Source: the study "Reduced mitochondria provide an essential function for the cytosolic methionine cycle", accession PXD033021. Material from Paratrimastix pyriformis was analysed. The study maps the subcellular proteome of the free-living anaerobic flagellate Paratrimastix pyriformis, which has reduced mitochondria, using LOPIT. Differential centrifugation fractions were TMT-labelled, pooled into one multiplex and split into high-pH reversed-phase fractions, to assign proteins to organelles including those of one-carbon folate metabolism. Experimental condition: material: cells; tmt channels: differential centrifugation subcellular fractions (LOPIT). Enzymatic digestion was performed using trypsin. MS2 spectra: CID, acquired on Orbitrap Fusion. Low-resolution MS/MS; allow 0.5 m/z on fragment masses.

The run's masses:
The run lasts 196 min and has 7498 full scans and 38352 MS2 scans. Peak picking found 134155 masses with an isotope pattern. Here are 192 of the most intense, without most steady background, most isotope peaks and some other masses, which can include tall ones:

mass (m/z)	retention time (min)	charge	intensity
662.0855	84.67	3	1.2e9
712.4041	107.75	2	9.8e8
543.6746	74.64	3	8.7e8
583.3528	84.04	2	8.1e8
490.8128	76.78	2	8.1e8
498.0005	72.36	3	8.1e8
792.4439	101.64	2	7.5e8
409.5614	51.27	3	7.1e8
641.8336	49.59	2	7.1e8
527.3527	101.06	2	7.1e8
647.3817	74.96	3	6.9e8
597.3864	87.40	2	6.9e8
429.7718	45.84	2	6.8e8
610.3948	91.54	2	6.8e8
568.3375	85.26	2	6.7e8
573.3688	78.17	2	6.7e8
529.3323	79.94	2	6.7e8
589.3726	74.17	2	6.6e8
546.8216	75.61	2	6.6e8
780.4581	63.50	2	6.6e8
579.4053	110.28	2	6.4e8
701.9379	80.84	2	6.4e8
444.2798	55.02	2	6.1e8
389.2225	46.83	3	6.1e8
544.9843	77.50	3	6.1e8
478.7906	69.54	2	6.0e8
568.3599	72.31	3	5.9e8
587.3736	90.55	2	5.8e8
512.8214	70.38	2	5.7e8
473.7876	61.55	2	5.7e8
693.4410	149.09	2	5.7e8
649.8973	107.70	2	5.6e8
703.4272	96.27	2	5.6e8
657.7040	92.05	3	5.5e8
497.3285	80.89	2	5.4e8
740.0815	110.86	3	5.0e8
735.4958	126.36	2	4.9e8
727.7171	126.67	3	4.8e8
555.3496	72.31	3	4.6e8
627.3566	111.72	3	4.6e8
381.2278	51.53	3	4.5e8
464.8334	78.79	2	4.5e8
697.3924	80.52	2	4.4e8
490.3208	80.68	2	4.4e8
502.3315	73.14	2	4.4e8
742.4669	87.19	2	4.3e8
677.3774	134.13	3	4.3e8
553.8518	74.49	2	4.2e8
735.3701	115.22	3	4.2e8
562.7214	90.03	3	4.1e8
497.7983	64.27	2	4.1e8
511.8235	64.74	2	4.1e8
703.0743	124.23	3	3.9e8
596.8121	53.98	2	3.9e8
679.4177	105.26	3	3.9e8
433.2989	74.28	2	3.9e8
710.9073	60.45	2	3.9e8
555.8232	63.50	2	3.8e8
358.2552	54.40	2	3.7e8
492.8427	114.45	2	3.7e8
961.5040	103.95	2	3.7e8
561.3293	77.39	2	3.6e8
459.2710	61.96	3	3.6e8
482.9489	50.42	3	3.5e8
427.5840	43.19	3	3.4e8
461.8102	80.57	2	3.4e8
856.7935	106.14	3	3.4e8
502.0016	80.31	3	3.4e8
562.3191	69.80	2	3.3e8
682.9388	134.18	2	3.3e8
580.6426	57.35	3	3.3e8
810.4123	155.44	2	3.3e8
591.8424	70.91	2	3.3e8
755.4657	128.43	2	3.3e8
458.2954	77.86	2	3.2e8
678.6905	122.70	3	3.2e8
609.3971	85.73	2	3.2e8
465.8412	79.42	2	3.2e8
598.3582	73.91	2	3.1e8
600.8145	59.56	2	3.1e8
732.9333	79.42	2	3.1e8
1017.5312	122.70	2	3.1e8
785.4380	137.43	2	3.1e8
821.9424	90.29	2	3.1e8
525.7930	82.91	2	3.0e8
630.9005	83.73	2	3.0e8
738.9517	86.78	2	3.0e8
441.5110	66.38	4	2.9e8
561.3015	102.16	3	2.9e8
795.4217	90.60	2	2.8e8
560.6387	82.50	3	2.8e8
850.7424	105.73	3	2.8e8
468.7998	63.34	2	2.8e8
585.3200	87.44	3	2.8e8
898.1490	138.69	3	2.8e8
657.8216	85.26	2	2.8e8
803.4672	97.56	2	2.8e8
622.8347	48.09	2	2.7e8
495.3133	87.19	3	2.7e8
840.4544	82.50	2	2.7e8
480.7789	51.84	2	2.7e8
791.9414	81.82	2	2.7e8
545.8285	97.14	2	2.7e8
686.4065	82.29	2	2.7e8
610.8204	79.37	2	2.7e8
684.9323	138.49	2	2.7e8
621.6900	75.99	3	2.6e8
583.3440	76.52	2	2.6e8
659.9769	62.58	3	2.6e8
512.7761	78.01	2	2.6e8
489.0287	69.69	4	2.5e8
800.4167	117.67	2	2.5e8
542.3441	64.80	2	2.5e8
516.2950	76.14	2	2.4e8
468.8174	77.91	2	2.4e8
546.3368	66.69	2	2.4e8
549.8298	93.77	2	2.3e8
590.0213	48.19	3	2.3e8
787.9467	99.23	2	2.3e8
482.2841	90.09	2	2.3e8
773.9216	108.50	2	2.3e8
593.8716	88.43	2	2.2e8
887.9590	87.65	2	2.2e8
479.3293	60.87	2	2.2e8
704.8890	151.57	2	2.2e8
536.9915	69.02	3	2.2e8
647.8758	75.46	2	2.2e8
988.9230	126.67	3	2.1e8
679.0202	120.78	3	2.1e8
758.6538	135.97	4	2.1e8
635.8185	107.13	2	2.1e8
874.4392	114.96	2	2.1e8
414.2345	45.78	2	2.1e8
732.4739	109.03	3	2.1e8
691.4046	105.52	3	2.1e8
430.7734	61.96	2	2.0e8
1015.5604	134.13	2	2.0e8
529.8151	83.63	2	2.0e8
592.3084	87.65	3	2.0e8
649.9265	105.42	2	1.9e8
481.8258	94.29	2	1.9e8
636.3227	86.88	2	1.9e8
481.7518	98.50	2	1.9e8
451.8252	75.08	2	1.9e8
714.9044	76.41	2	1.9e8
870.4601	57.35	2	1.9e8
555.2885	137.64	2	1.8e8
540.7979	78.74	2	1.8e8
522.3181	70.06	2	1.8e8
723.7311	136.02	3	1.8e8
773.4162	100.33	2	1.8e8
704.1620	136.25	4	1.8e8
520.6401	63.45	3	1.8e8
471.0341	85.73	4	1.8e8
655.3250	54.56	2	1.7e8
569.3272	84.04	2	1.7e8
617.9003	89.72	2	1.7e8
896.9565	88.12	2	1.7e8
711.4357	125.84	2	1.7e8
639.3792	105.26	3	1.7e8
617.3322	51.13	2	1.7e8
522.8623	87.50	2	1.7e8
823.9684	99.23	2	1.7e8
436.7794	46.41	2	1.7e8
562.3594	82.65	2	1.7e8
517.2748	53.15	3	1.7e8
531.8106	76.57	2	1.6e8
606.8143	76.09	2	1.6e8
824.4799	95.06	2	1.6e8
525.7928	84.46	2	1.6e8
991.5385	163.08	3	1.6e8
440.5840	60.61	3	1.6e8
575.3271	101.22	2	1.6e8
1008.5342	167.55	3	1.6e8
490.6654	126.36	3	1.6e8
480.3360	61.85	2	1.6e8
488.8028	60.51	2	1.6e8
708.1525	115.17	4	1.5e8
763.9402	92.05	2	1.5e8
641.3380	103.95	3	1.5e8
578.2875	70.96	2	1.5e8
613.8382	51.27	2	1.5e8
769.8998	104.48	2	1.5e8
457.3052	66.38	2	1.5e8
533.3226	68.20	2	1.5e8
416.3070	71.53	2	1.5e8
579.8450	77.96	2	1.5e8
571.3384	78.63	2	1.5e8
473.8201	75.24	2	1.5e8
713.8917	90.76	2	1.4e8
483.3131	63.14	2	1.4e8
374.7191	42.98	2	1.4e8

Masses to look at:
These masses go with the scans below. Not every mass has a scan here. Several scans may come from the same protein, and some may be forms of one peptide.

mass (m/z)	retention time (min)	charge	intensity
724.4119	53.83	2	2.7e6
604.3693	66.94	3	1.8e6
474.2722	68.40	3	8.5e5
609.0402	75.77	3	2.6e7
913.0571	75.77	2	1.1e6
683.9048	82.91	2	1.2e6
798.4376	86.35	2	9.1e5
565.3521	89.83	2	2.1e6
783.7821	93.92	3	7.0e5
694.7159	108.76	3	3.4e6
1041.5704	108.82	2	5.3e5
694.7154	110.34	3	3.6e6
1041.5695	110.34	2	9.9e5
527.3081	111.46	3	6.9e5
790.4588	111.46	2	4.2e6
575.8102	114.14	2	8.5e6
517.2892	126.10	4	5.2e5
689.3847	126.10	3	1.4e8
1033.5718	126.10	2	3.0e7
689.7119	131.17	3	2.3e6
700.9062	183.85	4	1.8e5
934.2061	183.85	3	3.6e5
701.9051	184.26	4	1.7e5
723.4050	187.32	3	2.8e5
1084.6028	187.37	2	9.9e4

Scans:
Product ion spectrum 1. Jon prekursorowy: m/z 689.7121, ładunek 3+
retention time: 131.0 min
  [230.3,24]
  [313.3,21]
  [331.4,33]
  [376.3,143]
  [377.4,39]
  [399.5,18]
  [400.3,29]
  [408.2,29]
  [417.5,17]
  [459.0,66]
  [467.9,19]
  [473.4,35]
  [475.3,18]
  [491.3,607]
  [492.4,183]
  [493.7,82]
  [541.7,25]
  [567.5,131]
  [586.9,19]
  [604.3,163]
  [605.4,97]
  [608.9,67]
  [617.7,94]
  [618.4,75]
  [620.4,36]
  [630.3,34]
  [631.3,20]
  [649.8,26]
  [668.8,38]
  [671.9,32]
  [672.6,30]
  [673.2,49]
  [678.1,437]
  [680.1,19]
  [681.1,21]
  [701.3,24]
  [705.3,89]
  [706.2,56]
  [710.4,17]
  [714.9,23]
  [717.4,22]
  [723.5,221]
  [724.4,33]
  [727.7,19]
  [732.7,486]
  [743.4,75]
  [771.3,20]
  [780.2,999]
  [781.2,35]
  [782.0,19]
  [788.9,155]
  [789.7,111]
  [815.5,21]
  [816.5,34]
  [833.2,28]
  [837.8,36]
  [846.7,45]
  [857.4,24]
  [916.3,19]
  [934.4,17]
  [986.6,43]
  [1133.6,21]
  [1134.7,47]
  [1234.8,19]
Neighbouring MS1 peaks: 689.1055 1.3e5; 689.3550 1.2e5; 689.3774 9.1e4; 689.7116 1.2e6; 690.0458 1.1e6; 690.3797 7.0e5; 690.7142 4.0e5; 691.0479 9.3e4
Marked peaks: y1 376.3, y2 491.3, y3 604.3, y4 705.3, b1 331.4, b4 630.3, b5 743.4, b6 857.4, b7 986.6, b7^2+ 493.7, b8 1133.6, b8^2+ 567.5, b9^2+ 617.7, b11^2+ 732.7, b12^2+ 788.9, b13^2+ 846.7, y5-H2O 815.5, y5-NH3 816.5, b9-H2O^2+ 608.9, b11-H2O^2+ 723.5, b12-H2O^2+ 780.2, a2 400.3, y1 iso1 377.4, y2 iso1 492.4
Candidate sequences:
- [TMT6plex]-TPAMINQ[Deamidated]FTQTLDK[TMT6plex] - moderate, 65%
- [TMT6plex]-TPAMIN[Deamidated]QFTQTLDK[TMT6plex] - very weak, 35%
The doubt is over which residue is modified.
Source protein: 60S ribosomal protein L7a (PAPYR_7921, Q3SAE0)

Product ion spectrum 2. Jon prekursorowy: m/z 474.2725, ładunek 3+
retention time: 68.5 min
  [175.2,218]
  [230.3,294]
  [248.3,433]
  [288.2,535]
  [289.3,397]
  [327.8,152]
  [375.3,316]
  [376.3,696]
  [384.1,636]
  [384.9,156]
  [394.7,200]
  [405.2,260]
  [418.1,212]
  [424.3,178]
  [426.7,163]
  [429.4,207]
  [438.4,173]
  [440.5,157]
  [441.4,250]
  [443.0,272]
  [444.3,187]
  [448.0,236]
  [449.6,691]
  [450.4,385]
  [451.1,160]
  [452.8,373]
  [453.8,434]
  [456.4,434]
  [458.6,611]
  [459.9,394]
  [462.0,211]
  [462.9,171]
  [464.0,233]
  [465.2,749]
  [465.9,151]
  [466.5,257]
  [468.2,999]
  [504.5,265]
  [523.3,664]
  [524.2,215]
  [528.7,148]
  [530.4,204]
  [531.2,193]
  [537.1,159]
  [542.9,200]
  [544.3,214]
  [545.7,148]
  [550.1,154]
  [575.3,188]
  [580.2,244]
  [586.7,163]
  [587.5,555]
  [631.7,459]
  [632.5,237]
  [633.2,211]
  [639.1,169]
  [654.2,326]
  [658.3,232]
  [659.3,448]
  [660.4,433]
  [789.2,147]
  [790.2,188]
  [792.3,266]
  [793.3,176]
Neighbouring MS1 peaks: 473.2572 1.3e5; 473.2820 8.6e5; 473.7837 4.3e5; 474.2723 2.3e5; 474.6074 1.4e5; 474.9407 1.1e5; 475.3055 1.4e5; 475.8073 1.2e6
Marked peaks: y1 376.3, y2 523.3, y3 654.2, y3^2+ 327.8, y5^2+ 443.0, b5^2+ 384.1, b6^2+ 449.6, a2 438.4, precursor-H2O^3+ 468.2, y2 iso1 524.2
Candidate sequences:
- [TMT6plex]-HVATEMFK[TMT6plex] - strong, 95%
Source protein: 60S ribosomal protein L7a (PAPYR_7921, Q3SAE0)

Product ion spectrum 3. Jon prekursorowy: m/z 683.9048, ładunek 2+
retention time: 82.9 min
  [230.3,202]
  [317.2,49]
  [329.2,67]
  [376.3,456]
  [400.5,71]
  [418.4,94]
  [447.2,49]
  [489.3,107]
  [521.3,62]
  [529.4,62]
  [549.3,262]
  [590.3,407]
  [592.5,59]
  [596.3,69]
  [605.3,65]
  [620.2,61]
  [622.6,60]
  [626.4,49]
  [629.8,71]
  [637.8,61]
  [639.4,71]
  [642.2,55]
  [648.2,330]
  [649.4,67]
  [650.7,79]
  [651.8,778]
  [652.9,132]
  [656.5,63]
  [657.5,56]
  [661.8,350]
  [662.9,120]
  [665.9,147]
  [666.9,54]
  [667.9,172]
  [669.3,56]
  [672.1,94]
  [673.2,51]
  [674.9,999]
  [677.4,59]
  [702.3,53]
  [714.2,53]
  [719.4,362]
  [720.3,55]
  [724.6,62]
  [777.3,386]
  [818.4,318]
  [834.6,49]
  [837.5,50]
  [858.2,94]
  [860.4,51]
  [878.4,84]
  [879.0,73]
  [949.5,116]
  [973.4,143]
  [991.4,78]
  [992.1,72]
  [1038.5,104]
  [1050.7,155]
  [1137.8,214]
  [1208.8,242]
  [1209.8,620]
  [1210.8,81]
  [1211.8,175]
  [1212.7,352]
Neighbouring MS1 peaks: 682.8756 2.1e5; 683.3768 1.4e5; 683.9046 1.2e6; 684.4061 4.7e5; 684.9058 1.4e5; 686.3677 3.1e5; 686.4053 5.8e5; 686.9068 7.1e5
Marked peaks: y1 376.3, y2 489.3, y3 590.3, y4 719.4, y5 818.4, y6 949.5, y7 1050.7, b1 317.2, b2 418.4, b3 549.3, b4 648.2, b5 777.3, b6 878.4, b7 991.4, y4-NH3 702.3, b6-H2O 860.4, b7-H2O 973.4, a3 521.3, precursor-H2O^2+ 674.9, b4 iso1 649.4, y4 iso1 720.3
Candidate sequences:
- [TMT6plex]-STMVETLK[TMT6plex] - very strong, 99%
Source protein: Histone H2A (PAPYR_10303, A0ABQ8U8Z0)

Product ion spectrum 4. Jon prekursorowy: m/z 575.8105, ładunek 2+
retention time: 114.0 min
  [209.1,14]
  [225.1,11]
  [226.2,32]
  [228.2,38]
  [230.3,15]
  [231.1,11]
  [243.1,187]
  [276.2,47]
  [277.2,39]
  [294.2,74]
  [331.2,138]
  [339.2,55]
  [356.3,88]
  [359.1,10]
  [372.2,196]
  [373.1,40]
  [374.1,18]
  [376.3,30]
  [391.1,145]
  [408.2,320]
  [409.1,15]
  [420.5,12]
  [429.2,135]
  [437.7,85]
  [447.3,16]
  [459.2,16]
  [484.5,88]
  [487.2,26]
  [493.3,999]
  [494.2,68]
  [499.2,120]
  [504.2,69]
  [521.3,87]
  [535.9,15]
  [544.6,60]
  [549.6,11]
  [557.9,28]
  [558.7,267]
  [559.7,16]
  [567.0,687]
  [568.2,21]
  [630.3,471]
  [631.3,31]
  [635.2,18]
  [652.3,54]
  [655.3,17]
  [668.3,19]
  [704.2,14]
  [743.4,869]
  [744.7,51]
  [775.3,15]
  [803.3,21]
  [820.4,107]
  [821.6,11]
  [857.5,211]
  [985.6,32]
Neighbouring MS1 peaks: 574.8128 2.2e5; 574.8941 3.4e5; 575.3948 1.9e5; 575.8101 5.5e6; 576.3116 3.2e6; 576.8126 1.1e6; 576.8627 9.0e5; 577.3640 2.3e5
Marked peaks: y2 294.2, y3 408.2, y4 521.3, y5 652.3, y7 820.4, b1 331.2, b3 499.2, b4 630.3, b5 743.4, b6 857.5, b7 985.6, y2-H2O 276.2, y3-NH3 391.1, y4-NH3 504.2, y7-NH3 803.3, precursor-H2O^2+ 567.0, y3 iso1 409.1, b4 iso1 631.3, y7 iso1 821.6
Candidate sequences:
- [TMT6plex]-TPAMINQF - very strong, 99%
Source protein: 60S ribosomal protein L7a (PAPYR_7921, Q3SAE0)

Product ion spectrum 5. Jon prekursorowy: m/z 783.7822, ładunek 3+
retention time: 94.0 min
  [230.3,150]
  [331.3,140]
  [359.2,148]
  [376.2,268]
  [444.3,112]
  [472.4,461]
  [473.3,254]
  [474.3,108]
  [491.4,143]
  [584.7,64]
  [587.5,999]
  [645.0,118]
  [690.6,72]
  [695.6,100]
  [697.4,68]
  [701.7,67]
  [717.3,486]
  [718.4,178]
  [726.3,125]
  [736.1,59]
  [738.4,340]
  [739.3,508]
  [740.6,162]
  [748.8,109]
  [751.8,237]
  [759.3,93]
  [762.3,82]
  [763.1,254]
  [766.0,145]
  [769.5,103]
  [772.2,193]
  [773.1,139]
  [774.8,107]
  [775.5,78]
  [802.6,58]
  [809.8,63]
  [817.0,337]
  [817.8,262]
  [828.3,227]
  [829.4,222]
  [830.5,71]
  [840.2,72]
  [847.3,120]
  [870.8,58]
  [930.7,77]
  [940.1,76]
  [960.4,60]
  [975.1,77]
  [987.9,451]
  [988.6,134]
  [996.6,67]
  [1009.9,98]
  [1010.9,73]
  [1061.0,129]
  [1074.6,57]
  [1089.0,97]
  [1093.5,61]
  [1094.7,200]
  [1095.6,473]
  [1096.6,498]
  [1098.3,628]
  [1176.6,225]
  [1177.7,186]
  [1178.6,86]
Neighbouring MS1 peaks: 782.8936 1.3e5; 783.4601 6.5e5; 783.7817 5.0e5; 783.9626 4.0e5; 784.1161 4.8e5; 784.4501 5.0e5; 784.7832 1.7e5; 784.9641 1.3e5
Marked peaks: y1 376.2, y2 491.4, y4 717.3, y5 1074.6, y6^2+ 587.5, y7^2+ 645.0, y8^2+ 695.6, y9^2+ 751.8, y14^2+ 1009.9, b1 331.3, b6 847.3, b7 960.4, b9 1176.6, b11^2+ 817.0, b14^2+ 987.9, y1-NH3 or y4^2+ 359.2, y4 iso1 718.4, b9 iso1 1177.7
Candidate sequences:
- [TMT6plex]-TATC[Carbamidomethyl]LALTDVK[TMT6plex]PEDK[TMT6plex] - very strong, 99%
Source protein: 60S ribosomal protein L7a (PAPYR_7921, Q3SAE0)

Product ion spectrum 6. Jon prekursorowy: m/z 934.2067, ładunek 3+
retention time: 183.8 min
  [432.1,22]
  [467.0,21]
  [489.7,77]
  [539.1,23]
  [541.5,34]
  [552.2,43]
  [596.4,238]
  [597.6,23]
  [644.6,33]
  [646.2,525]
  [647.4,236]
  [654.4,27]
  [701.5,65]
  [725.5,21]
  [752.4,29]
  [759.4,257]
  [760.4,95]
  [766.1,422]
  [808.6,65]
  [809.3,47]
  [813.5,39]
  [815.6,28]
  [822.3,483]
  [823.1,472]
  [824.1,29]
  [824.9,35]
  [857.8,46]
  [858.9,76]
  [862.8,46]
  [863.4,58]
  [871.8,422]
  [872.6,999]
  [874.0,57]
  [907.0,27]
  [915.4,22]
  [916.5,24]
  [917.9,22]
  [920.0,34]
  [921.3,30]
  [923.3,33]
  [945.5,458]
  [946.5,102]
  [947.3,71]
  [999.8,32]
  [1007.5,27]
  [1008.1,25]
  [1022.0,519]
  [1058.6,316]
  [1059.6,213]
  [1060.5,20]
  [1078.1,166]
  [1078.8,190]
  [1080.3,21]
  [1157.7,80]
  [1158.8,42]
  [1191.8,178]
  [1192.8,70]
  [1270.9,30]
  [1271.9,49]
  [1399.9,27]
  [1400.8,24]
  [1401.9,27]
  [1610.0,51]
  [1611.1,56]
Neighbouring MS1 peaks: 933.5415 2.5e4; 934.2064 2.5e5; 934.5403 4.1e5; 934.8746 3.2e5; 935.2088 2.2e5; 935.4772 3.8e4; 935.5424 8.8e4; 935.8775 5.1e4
Marked peaks: y5 646.2, y6 759.4, y7 945.5, y8 1058.6, y9 1157.7, y11 1399.9, y13 1610.0, b3 541.5, b4 654.4, b5 725.5, b9 1191.8, b9^2+ 596.4, b11 1401.9, b11^2+ 701.5, b12^2+ 766.1, b13^2+ 822.3, b14^2+ 871.8, b16^2+ 1022.0, b17^2+ 1078.1, y5 iso1 647.4, y6 iso1 760.4, y7 iso1 946.5, y8 iso1 1059.6, y9 iso1 1158.8, b9 iso1 1192.8, y11 iso1 1400.8, y13 iso1 1611.1
Candidate sequences:
- [TMT6plex]-LVVIAHDVDPIELVIWLPTLC[Carbamidomethyl]R - very strong, 99%
Source protein: 60S ribosomal protein L7a (PAPYR_7921, Q3SAE0)

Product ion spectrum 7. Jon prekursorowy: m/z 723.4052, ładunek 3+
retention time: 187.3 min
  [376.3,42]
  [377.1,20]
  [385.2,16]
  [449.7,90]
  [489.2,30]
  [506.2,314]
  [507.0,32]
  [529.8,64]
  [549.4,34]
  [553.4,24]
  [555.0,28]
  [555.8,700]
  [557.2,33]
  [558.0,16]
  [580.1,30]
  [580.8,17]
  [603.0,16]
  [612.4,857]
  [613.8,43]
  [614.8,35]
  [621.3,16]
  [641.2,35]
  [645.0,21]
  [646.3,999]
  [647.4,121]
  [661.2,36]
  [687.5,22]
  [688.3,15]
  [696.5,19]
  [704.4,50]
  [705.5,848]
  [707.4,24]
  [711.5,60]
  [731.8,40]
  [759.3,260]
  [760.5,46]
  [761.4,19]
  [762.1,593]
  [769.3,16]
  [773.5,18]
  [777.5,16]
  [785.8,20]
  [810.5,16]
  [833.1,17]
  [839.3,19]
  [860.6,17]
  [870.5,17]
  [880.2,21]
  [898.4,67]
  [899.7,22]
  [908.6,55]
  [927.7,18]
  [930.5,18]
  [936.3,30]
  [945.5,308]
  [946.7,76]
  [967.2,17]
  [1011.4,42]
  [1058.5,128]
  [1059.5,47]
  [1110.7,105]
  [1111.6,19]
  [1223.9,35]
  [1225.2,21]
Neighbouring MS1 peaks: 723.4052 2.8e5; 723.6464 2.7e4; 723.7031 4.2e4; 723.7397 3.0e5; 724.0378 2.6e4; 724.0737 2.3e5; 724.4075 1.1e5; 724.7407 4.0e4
Against scan 6, the neutral mass is about 632.40 Da lighter. Recurring here: that scan's y5, y6, y7 and y8. Shifted by that mass, divided by the ion's charge: scan 6's b12^2+ to 449.7 (b6^2+ here), b13^2+ to 506.2 (b7^2+ here), b14^2+ to 555.8 (b8^2+ here), b16^2+ to 705.5 (b10^2+ here), b17^2+ to 762.1 (b11^2+ here).
Marked peaks: y4 549.4, y5 646.3, y6 759.3, y7 945.5, y8 1058.5, y8^2+ 529.8, b6 898.4, b6^2+ 449.7, b7 1011.4, b7^2+ 506.2, b8 1110.7, b8^2+ 555.8, b9^2+ 612.4, b10^2+ 705.5, b11^2+ 762.1, b14-H2O^2+ 908.6, y5 iso1 647.4, y6 iso1 760.5, y7 iso1 946.7, y8 iso1 1059.5, b8 iso1 1111.6
Candidate sequences:
- [TMT6plex]-DVDPIELVIWLPTLC[Carbamidomethyl]R - very strong, 99%
Source protein: 60S ribosomal protein L7a (PAPYR_7921, Q3SAE0)

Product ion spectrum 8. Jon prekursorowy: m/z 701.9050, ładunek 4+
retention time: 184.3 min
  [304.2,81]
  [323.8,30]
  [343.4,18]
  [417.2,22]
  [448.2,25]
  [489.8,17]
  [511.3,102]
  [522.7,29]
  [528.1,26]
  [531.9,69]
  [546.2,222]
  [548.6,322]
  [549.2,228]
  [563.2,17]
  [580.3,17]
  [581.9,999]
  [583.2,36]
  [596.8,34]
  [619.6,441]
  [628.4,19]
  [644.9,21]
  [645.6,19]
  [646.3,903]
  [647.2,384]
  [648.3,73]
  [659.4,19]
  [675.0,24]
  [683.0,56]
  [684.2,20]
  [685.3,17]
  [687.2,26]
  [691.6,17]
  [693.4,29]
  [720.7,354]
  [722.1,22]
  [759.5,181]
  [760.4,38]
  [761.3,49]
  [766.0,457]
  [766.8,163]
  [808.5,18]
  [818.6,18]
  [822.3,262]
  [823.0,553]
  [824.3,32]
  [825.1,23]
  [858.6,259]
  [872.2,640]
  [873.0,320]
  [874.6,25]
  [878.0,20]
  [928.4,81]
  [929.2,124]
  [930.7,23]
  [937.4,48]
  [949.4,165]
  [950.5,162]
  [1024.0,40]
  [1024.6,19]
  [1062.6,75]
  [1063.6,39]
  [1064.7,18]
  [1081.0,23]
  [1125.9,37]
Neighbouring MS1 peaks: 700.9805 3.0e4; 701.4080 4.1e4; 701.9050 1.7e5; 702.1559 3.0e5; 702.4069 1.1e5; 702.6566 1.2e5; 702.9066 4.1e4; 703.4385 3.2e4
Relative to scan 6, this peptide measures about 3.99 Da heavier. The peaks in common include scan 6's b12^2+, b13^2+, b14^2+ and y5. Shifted by that mass: that scan's y7 to 949.4, y8 to 1062.6.
Marked peaks: y3 448.2, y4 549.2, y5 646.3, y5^2+ 323.8, y7 949.4, y8 1062.6, y8^2+ 531.9, b10^2+ 644.9, b12^2+ 766.0, b13^2+ 822.3, b14^2+ 872.2, b15^2+ 928.4, y5 iso1 647.2, y8 iso1 1063.6
Candidate sequences:
- [TMT6plex]-LVVIAHDVDPIELVIW[Trp->Kynurenin]LPTLC[Carbamidomethyl]R - strong, 90%
Source protein: 60S ribosomal protein L7a (PAPYR_7921, Q3SAE0)

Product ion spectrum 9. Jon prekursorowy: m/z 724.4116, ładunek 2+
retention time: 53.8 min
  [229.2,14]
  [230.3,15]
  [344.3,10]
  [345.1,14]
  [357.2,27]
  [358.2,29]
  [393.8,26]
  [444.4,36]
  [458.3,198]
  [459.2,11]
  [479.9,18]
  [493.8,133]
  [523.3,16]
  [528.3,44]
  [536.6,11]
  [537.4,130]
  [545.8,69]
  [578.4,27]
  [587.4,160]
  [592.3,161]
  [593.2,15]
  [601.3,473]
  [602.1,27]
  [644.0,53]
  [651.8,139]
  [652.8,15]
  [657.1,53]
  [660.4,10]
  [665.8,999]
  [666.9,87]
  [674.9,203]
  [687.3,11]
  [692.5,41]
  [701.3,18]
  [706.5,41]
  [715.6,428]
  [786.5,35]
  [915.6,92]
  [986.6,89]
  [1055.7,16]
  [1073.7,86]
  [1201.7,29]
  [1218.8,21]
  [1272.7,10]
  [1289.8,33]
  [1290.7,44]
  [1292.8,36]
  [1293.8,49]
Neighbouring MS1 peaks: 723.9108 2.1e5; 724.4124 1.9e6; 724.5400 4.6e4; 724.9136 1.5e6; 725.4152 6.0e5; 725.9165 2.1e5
Marked peaks: b1 587.4, b5 915.6, b5^2+ 458.3, b6 986.6, b6^2+ 493.8, b7 1073.7, b7^2+ 537.4, b8 1201.7, b8^2+ 601.3, b9^2+ 665.8, y3-H2O 357.2, y3-NH3 358.2, y4-H2O 444.4, b8-H2O^2+ 592.3
Candidate sequences:
- [TMT6plex]-K[TMT6plex]GAAEASQEV - very strong, 99%
Source protein: a variant or close relative of Histone H2A (PAPYR_10303, A0ABQ8U8Z0)

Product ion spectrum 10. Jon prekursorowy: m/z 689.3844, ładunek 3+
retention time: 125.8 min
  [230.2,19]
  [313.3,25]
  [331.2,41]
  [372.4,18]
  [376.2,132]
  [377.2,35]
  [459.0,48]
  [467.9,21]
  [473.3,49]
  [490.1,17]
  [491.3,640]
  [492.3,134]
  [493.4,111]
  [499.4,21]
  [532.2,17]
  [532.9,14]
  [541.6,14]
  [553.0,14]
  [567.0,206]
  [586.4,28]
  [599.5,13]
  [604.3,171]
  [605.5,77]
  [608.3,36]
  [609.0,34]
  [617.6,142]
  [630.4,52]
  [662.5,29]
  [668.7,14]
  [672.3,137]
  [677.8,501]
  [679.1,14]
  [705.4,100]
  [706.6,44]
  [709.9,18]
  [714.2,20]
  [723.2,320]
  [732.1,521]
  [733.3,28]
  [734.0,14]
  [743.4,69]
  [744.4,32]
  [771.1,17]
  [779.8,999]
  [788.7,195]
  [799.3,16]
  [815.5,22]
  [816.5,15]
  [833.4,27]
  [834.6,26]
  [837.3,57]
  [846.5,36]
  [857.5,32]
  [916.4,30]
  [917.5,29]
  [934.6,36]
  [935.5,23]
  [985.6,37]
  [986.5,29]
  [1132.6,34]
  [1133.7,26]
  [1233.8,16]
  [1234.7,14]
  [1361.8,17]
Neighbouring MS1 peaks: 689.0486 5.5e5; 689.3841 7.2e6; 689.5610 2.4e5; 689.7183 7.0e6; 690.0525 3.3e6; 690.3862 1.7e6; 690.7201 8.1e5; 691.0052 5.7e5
Compared with scan 4, the neutral mass is about 915.52 Da heavier. Shared peaks include that scan's b1, b3, b4, b5, b6 and b7.
Marked peaks: y1 376.2, y2 491.3, y3 604.3, y4 705.4, y5 833.4, y6 934.6, y6^2+ 467.9, y9^2+ 662.5, b1 331.2, b3 499.4, b4 630.4, b5 743.4, b6 857.5, b7 985.6, b8 1132.6, b8^2+ 567.0, b9^2+ 617.6, b10 1361.8, b11^2+ 732.1, b12^2+ 788.7, y2-H2O 473.3, y3-H2O 586.4, y5-H2O 815.5, b9-H2O^2+ 608.3, b10-H2O^2+ 672.3, b11-H2O^2+ 723.2, b12-H2O^2+ 779.8, y1 iso1 377.2, y2 iso1 492.3, y4 iso1 706.6, b5 iso1 744.4, y6 iso1 935.5, b7 iso1 986.5, b8 iso1 1133.7
Candidate sequences:
- [TMT6plex]-TPAMINQFTQTLDK[TMT6plex] - very strong, 99%
Source protein: 60S ribosomal protein L7a (PAPYR_7921, Q3SAE0)

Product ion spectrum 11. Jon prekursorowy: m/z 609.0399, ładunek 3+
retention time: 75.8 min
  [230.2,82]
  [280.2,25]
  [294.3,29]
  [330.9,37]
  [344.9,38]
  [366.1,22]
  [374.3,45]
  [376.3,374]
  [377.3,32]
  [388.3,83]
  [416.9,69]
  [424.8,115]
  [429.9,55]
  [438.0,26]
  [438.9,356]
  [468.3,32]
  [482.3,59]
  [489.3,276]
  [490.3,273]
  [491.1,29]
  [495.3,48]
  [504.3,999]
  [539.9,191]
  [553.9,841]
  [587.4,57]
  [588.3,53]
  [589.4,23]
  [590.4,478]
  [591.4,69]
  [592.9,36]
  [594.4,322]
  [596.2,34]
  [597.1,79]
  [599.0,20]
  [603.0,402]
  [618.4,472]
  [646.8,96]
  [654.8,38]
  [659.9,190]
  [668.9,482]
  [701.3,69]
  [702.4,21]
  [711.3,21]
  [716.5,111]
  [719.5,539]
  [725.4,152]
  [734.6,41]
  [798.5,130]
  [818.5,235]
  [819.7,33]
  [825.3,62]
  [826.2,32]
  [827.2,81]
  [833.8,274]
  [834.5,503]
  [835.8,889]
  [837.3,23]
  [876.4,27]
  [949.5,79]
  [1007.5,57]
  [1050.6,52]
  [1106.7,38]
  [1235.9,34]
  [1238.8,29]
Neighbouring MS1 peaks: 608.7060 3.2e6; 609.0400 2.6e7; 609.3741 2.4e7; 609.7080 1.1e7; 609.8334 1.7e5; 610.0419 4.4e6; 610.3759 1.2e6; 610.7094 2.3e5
Against scan 3, this peptide measures about 458.30 Da heavier. Recurring here: that scan's y1, y2, y3, y4, y5, y6 and y7. Moved by the same mass: scan 3's b2 to 876.4 (b4 here), b3 to 1007.5 (b5 here), b4 to 1106.7 (b6 here).
Marked peaks: y1 376.3, y2 489.3, y3 590.4, y4 719.5, y5 818.5, y6 949.5, y7 1050.6, y9 1238.8, b1 587.4, b1^2+ 294.3, b2^2+ 344.9, b3^2+ 388.3, b4 876.4, b4^2+ 438.9, b5 1007.5, b5^2+ 504.3, b6 1106.7, b6^2+ 553.9, b7^2+ 618.4, b8^2+ 668.9, b9^2+ 725.4, b5-H2O^2+ 495.3, b8-H2O^2+ 659.9, b9-H2O^2+ 716.5, precursor-H2O^3+ 603.0, y1 iso1 377.3, y3 iso1 591.4, y5 iso1 819.7
Candidate sequences:
- [TMT6plex]-K[TMT6plex]TSTMVETLK[TMT6plex] - very strong, 99%
Source protein: Histone H2A (PAPYR_10303, A0ABQ8U8Z0)

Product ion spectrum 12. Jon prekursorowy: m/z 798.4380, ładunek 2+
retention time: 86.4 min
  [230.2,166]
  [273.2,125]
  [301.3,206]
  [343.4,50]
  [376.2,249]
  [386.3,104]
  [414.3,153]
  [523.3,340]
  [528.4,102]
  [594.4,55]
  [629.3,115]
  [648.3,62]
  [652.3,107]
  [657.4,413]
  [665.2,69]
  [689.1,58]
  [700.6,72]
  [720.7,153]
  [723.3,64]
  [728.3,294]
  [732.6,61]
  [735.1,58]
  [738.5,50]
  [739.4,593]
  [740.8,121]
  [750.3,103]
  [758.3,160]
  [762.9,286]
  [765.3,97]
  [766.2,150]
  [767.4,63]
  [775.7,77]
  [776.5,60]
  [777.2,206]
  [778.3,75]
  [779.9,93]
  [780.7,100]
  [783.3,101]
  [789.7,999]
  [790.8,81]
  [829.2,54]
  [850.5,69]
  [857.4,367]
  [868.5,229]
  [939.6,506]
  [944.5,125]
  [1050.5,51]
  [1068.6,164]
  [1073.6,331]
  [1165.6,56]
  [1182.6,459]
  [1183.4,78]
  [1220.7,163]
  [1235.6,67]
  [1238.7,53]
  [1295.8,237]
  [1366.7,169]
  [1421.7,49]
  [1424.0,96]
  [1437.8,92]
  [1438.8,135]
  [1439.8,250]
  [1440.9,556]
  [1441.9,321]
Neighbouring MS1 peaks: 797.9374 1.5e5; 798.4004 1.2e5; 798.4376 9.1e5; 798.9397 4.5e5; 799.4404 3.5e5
Marked peaks: y1 376.2, y2 523.3, y3 652.3, y4 739.4, y5 868.5, y6 939.6, y7 1068.6, y8 1182.6, y9 1295.8, y9^2+ 648.3, b1 301.3, b2 414.3, b3 528.4, b4 657.4, b5 728.3, b6 857.4, b7 944.5, b8 1073.6, b9 1220.7, y5-H2O 850.5, y7-H2O 1050.5, y8-NH3 1165.6, a1 273.2, a2 386.3, a4 629.3, precursor-H2O^2+ 789.7
Candidate sequences:
- [TMT6plex]-AINEAESEFK[TMT6plex] - very strong, 99%
Source protein: Cwf19l2 protein (PAPYR_6563, A0ABQ8UF21)

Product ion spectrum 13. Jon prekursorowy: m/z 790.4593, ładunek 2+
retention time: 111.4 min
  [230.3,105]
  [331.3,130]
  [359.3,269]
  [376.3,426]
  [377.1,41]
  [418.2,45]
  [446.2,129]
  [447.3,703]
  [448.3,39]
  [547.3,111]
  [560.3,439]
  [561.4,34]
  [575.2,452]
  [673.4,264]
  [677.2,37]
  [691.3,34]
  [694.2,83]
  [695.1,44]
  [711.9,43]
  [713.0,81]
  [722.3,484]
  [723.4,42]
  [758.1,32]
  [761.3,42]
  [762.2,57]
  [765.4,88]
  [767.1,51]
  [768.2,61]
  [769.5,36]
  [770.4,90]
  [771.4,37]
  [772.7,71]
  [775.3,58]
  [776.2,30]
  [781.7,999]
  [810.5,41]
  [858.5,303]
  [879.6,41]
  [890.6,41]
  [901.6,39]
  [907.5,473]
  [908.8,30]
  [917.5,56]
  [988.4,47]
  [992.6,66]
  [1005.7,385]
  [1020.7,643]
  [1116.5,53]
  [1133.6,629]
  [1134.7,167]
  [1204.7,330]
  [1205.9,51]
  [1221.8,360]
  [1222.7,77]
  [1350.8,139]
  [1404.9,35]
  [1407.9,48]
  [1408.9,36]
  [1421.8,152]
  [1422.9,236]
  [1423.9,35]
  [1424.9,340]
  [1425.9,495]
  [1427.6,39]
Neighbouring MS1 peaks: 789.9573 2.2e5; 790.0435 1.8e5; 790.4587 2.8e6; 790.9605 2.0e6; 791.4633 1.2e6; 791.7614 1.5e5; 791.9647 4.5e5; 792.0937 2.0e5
Marked peaks: y1 376.3, y2 447.3, y3 560.3, y4 673.4, y6 858.5, y7 1005.7, y8 1134.7, y9 1221.8, b2 446.2, b3 575.2, b4 722.3, b6 907.5, b7 1020.7, b8 1133.6, b9 1204.7, y5-H2O 769.5, b5-H2O 775.3, b8-NH3 1116.5, a1 331.3, a2 418.2, a3 547.3, a4 694.2, a5 765.4, a7 992.6, b1 or y1-NH3 359.3, precursor-H2O^2+ 781.7, y1 iso1 377.1, y2 iso1 448.3, y3 iso1 561.4, b4 iso1 723.4, b5-H2O iso1 776.2, b9 iso1 1205.9, y9 iso1 1222.7
Candidate sequences:
- [TMT6plex]-ESEFANLIAK[TMT6plex] - very strong, 99%
Source protein: 60S ribosomal protein L7a (PAPYR_7921, Q3SAE0)

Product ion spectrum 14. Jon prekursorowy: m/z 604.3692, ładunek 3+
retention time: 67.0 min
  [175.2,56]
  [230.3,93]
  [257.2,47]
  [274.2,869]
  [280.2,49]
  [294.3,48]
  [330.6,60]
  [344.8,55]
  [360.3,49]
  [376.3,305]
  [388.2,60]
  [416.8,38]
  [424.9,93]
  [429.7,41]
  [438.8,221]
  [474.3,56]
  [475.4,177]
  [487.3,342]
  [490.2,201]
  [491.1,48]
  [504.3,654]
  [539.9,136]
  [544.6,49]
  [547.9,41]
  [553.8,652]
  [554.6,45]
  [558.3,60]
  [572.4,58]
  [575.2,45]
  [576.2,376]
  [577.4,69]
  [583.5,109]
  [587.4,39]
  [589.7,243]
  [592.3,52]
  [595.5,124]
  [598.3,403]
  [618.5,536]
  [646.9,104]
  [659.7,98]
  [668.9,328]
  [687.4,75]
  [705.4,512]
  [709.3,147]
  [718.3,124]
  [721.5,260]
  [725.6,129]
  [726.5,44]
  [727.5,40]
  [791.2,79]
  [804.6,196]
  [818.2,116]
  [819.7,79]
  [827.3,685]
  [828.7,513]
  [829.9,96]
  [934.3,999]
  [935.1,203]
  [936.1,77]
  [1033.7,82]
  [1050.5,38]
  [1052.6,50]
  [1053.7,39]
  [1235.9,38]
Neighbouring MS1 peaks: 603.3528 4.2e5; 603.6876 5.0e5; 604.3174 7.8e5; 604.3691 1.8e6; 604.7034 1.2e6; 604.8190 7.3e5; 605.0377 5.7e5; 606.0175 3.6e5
Marked peaks: y1 376.3, y2 475.4, y3 576.2, y4 705.4, y5 804.6, b1 587.4, b1^2+ 294.3, b2^2+ 344.8, b3^2+ 388.2, b4^2+ 438.8, b5^2+ 504.3, b6^2+ 553.8, b7^2+ 618.5, b8^2+ 668.9, b9^2+ 718.3, y3-H2O 558.3, y4-H2O 687.4, b9-H2O^2+ 709.3, precursor-H2O^3+ 598.3, y3 iso1 577.4
Candidate sequences:
- [TMT6plex]-K[TMT6plex]TSTMVETVK[TMT6plex] - very strong, 99%
Source protein: a variant or close relative of Histone H2A (PAPYR_10303, A0ABQ8U8Z0)

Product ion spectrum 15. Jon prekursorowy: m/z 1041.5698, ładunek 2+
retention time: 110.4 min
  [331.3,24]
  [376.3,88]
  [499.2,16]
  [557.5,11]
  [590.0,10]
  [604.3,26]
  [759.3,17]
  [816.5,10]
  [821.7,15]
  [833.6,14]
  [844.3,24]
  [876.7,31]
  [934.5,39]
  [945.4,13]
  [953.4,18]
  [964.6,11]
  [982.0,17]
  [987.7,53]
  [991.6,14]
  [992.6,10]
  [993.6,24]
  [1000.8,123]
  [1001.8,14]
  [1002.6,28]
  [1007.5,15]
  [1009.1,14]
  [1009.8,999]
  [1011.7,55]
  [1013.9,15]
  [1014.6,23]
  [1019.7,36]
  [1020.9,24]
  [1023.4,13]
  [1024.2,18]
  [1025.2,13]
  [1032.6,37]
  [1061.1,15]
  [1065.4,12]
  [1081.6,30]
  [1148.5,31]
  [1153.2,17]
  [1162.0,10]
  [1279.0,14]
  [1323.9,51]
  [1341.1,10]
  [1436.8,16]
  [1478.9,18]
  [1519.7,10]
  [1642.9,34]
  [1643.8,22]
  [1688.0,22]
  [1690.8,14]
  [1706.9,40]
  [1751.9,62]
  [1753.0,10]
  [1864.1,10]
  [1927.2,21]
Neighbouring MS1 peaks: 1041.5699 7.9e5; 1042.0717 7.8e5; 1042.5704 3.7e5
Relative to scan 10, the neutral mass is about 15.99 Da heavier. Recurring here: scan 10's b1, y1, y3 and y6. Moved by the same mass: that scan's b8 to 1148.5.
Marked peaks: y1 376.3, y3 604.3, y6 934.5, y7 1081.6, y9 1323.9, y13 1751.9, y13^2+ 876.7, b1 331.3, b8 1148.5, b13 1706.9, precursor-H2O^2+ 1032.6, y13 iso1 1753.0
Candidate sequences:
- [TMT6plex]-TPAM[Oxidation]INQFTQTLDK[TMT6plex] - very strong, 99%
Source protein: 60S ribosomal protein L7a (PAPYR_7921, Q3SAE0)

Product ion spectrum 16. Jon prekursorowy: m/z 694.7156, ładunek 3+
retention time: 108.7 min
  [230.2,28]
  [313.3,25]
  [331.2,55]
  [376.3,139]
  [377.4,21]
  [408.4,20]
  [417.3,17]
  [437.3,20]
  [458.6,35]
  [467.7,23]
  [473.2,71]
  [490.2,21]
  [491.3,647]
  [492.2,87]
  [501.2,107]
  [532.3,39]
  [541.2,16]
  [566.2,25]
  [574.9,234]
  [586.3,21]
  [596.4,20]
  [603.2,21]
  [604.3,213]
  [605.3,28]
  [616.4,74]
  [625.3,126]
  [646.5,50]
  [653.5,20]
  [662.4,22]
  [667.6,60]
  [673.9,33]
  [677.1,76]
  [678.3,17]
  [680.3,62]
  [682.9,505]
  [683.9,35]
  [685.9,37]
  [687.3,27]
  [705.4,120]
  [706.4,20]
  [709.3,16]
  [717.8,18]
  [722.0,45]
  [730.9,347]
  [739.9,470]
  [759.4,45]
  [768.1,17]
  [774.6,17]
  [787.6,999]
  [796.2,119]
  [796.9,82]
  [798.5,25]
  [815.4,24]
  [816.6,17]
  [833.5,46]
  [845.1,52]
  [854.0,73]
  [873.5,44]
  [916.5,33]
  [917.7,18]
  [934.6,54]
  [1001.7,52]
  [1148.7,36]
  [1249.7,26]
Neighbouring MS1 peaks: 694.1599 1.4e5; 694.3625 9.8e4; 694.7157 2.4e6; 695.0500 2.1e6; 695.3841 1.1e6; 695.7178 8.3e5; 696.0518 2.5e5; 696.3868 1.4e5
The same neutral mass as scan 15, in a different charge state, but 2 min earlier. Shared peaks include that scan's b1, b8, y1, y3 and y6.
Marked peaks: y1 376.3, y2 491.3, y3 604.3, y4 705.4, y5 833.5, y6 934.6, y6^2+ 467.7, y9^2+ 662.4, b1 331.2, b5 759.4, b6 873.5, b7 1001.7, b7^2+ 501.2, b8 1148.7, b8^2+ 574.9, b9 1249.7, b9^2+ 625.3, b11^2+ 739.9, b12^2+ 796.2, b13^2+ 854.0, y2-H2O 473.2, y3-H2O 586.3, y6-H2O 916.5, y7-H2O^2+ 532.3, b9-H2O^2+ 616.4, b11-H2O^2+ 730.9, b12-H2O^2+ 787.6, b13-H2O^2+ 845.1, y1 iso1 377.4, y2 iso1 492.2, y4 iso1 706.4, y6-H2O iso1 917.7
Candidate sequences:
- [TMT6plex]-TPAM[Oxidation]INQFTQTLDK[TMT6plex] - very strong, 99%
Source protein: 60S ribosomal protein L7a (PAPYR_7921, Q3SAE0)

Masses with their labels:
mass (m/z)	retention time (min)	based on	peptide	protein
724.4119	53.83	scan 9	[TMT6plex]-K[TMT6plex]GAAEASQEV	a variant or close relative of Histone H2A (A0ABQ8U8Z0)
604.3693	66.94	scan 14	[TMT6plex]-K[TMT6plex]TSTMVETVK[TMT6plex]	a variant or close relative of Histone H2A (A0ABQ8U8Z0)
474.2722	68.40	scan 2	[TMT6plex]-HVATEMFK[TMT6plex]	60S ribosomal protein L7a (Q3SAE0)
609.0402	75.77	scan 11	[TMT6plex]-K[TMT6plex]TSTMVETLK[TMT6plex]	Histone H2A (A0ABQ8U8Z0)
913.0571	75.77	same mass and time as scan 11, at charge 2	[TMT6plex]-K[TMT6plex]TSTMVETLK[TMT6plex]	Histone H2A (A0ABQ8U8Z0)
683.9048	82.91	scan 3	[TMT6plex]-STMVETLK[TMT6plex]	Histone H2A (A0ABQ8U8Z0)
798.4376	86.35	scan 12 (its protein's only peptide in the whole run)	[TMT6plex]-AINEAESEFK[TMT6plex]	Cwf19l2 protein (A0ABQ8UF21) (rests on one peptide)
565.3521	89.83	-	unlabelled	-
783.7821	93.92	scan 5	[TMT6plex]-TATC[Carbamidomethyl]LALTDVK[TMT6plex]PEDK[TMT6plex]	60S ribosomal protein L7a (Q3SAE0)
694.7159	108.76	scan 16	[TMT6plex]-TPAM[Oxidation]INQFTQTLDK[TMT6plex]	60S ribosomal protein L7a (Q3SAE0)
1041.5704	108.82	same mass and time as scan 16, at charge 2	[TMT6plex]-TPAM[Oxidation]INQFTQTLDK[TMT6plex]	60S ribosomal protein L7a (Q3SAE0)
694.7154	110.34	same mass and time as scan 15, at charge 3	[TMT6plex]-TPAM[Oxidation]INQFTQTLDK[TMT6plex]	60S ribosomal protein L7a (Q3SAE0)
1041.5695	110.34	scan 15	[TMT6plex]-TPAM[Oxidation]INQFTQTLDK[TMT6plex]	60S ribosomal protein L7a (Q3SAE0)
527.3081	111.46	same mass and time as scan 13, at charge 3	[TMT6plex]-ESEFANLIAK[TMT6plex]	60S ribosomal protein L7a (Q3SAE0)
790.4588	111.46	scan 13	[TMT6plex]-ESEFANLIAK[TMT6plex]	60S ribosomal protein L7a (Q3SAE0)
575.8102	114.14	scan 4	[TMT6plex]-TPAMINQF	60S ribosomal protein L7a (Q3SAE0)
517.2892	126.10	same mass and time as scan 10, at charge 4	[TMT6plex]-TPAMINQFTQTLDK[TMT6plex]	60S ribosomal protein L7a (Q3SAE0)
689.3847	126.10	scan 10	[TMT6plex]-TPAMINQFTQTLDK[TMT6plex]	60S ribosomal protein L7a (Q3SAE0)
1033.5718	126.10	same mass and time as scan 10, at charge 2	[TMT6plex]-TPAMINQFTQTLDK[TMT6plex]	60S ribosomal protein L7a (Q3SAE0)
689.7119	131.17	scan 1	[TMT6plex]-TPAMINQ[Deamidated]FTQTLDK[TMT6plex] (site uncertain)	60S ribosomal protein L7a (Q3SAE0)
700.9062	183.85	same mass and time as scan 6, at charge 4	[TMT6plex]-LVVIAHDVDPIELVIWLPTLC[Carbamidomethyl]R	60S ribosomal protein L7a (Q3SAE0)
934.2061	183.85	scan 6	[TMT6plex]-LVVIAHDVDPIELVIWLPTLC[Carbamidomethyl]R	60S ribosomal protein L7a (Q3SAE0)
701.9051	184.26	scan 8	[TMT6plex]-LVVIAHDVDPIELVIW[Trp->Kynurenin]LPTLC[Carbamidomethyl]R	60S ribosomal protein L7a (Q3SAE0)
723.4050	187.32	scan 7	[TMT6plex]-DVDPIELVIWLPTLC[Carbamidomethyl]R	60S ribosomal protein L7a (Q3SAE0)
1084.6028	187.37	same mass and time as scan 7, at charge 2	[TMT6plex]-DVDPIELVIWLPTLC[Carbamidomethyl]R	60S ribosomal protein L7a (Q3SAE0)

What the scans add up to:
- Scans 1, 2, 4, 5, 6, 7, 8, 10, 13, 15 and 16: 7 peptides of 60S ribosomal protein L7a (PAPYR_7921, Q3SAE0). These scans cover residues 25-34, 76-97, 154-175 and 198-212 of its 267 residues.
- Scans 3, 9, 11 and 14: 4 peptides of Histone H2A (PAPYR_10303, A0ABQ8U8Z0) or of its close relatives.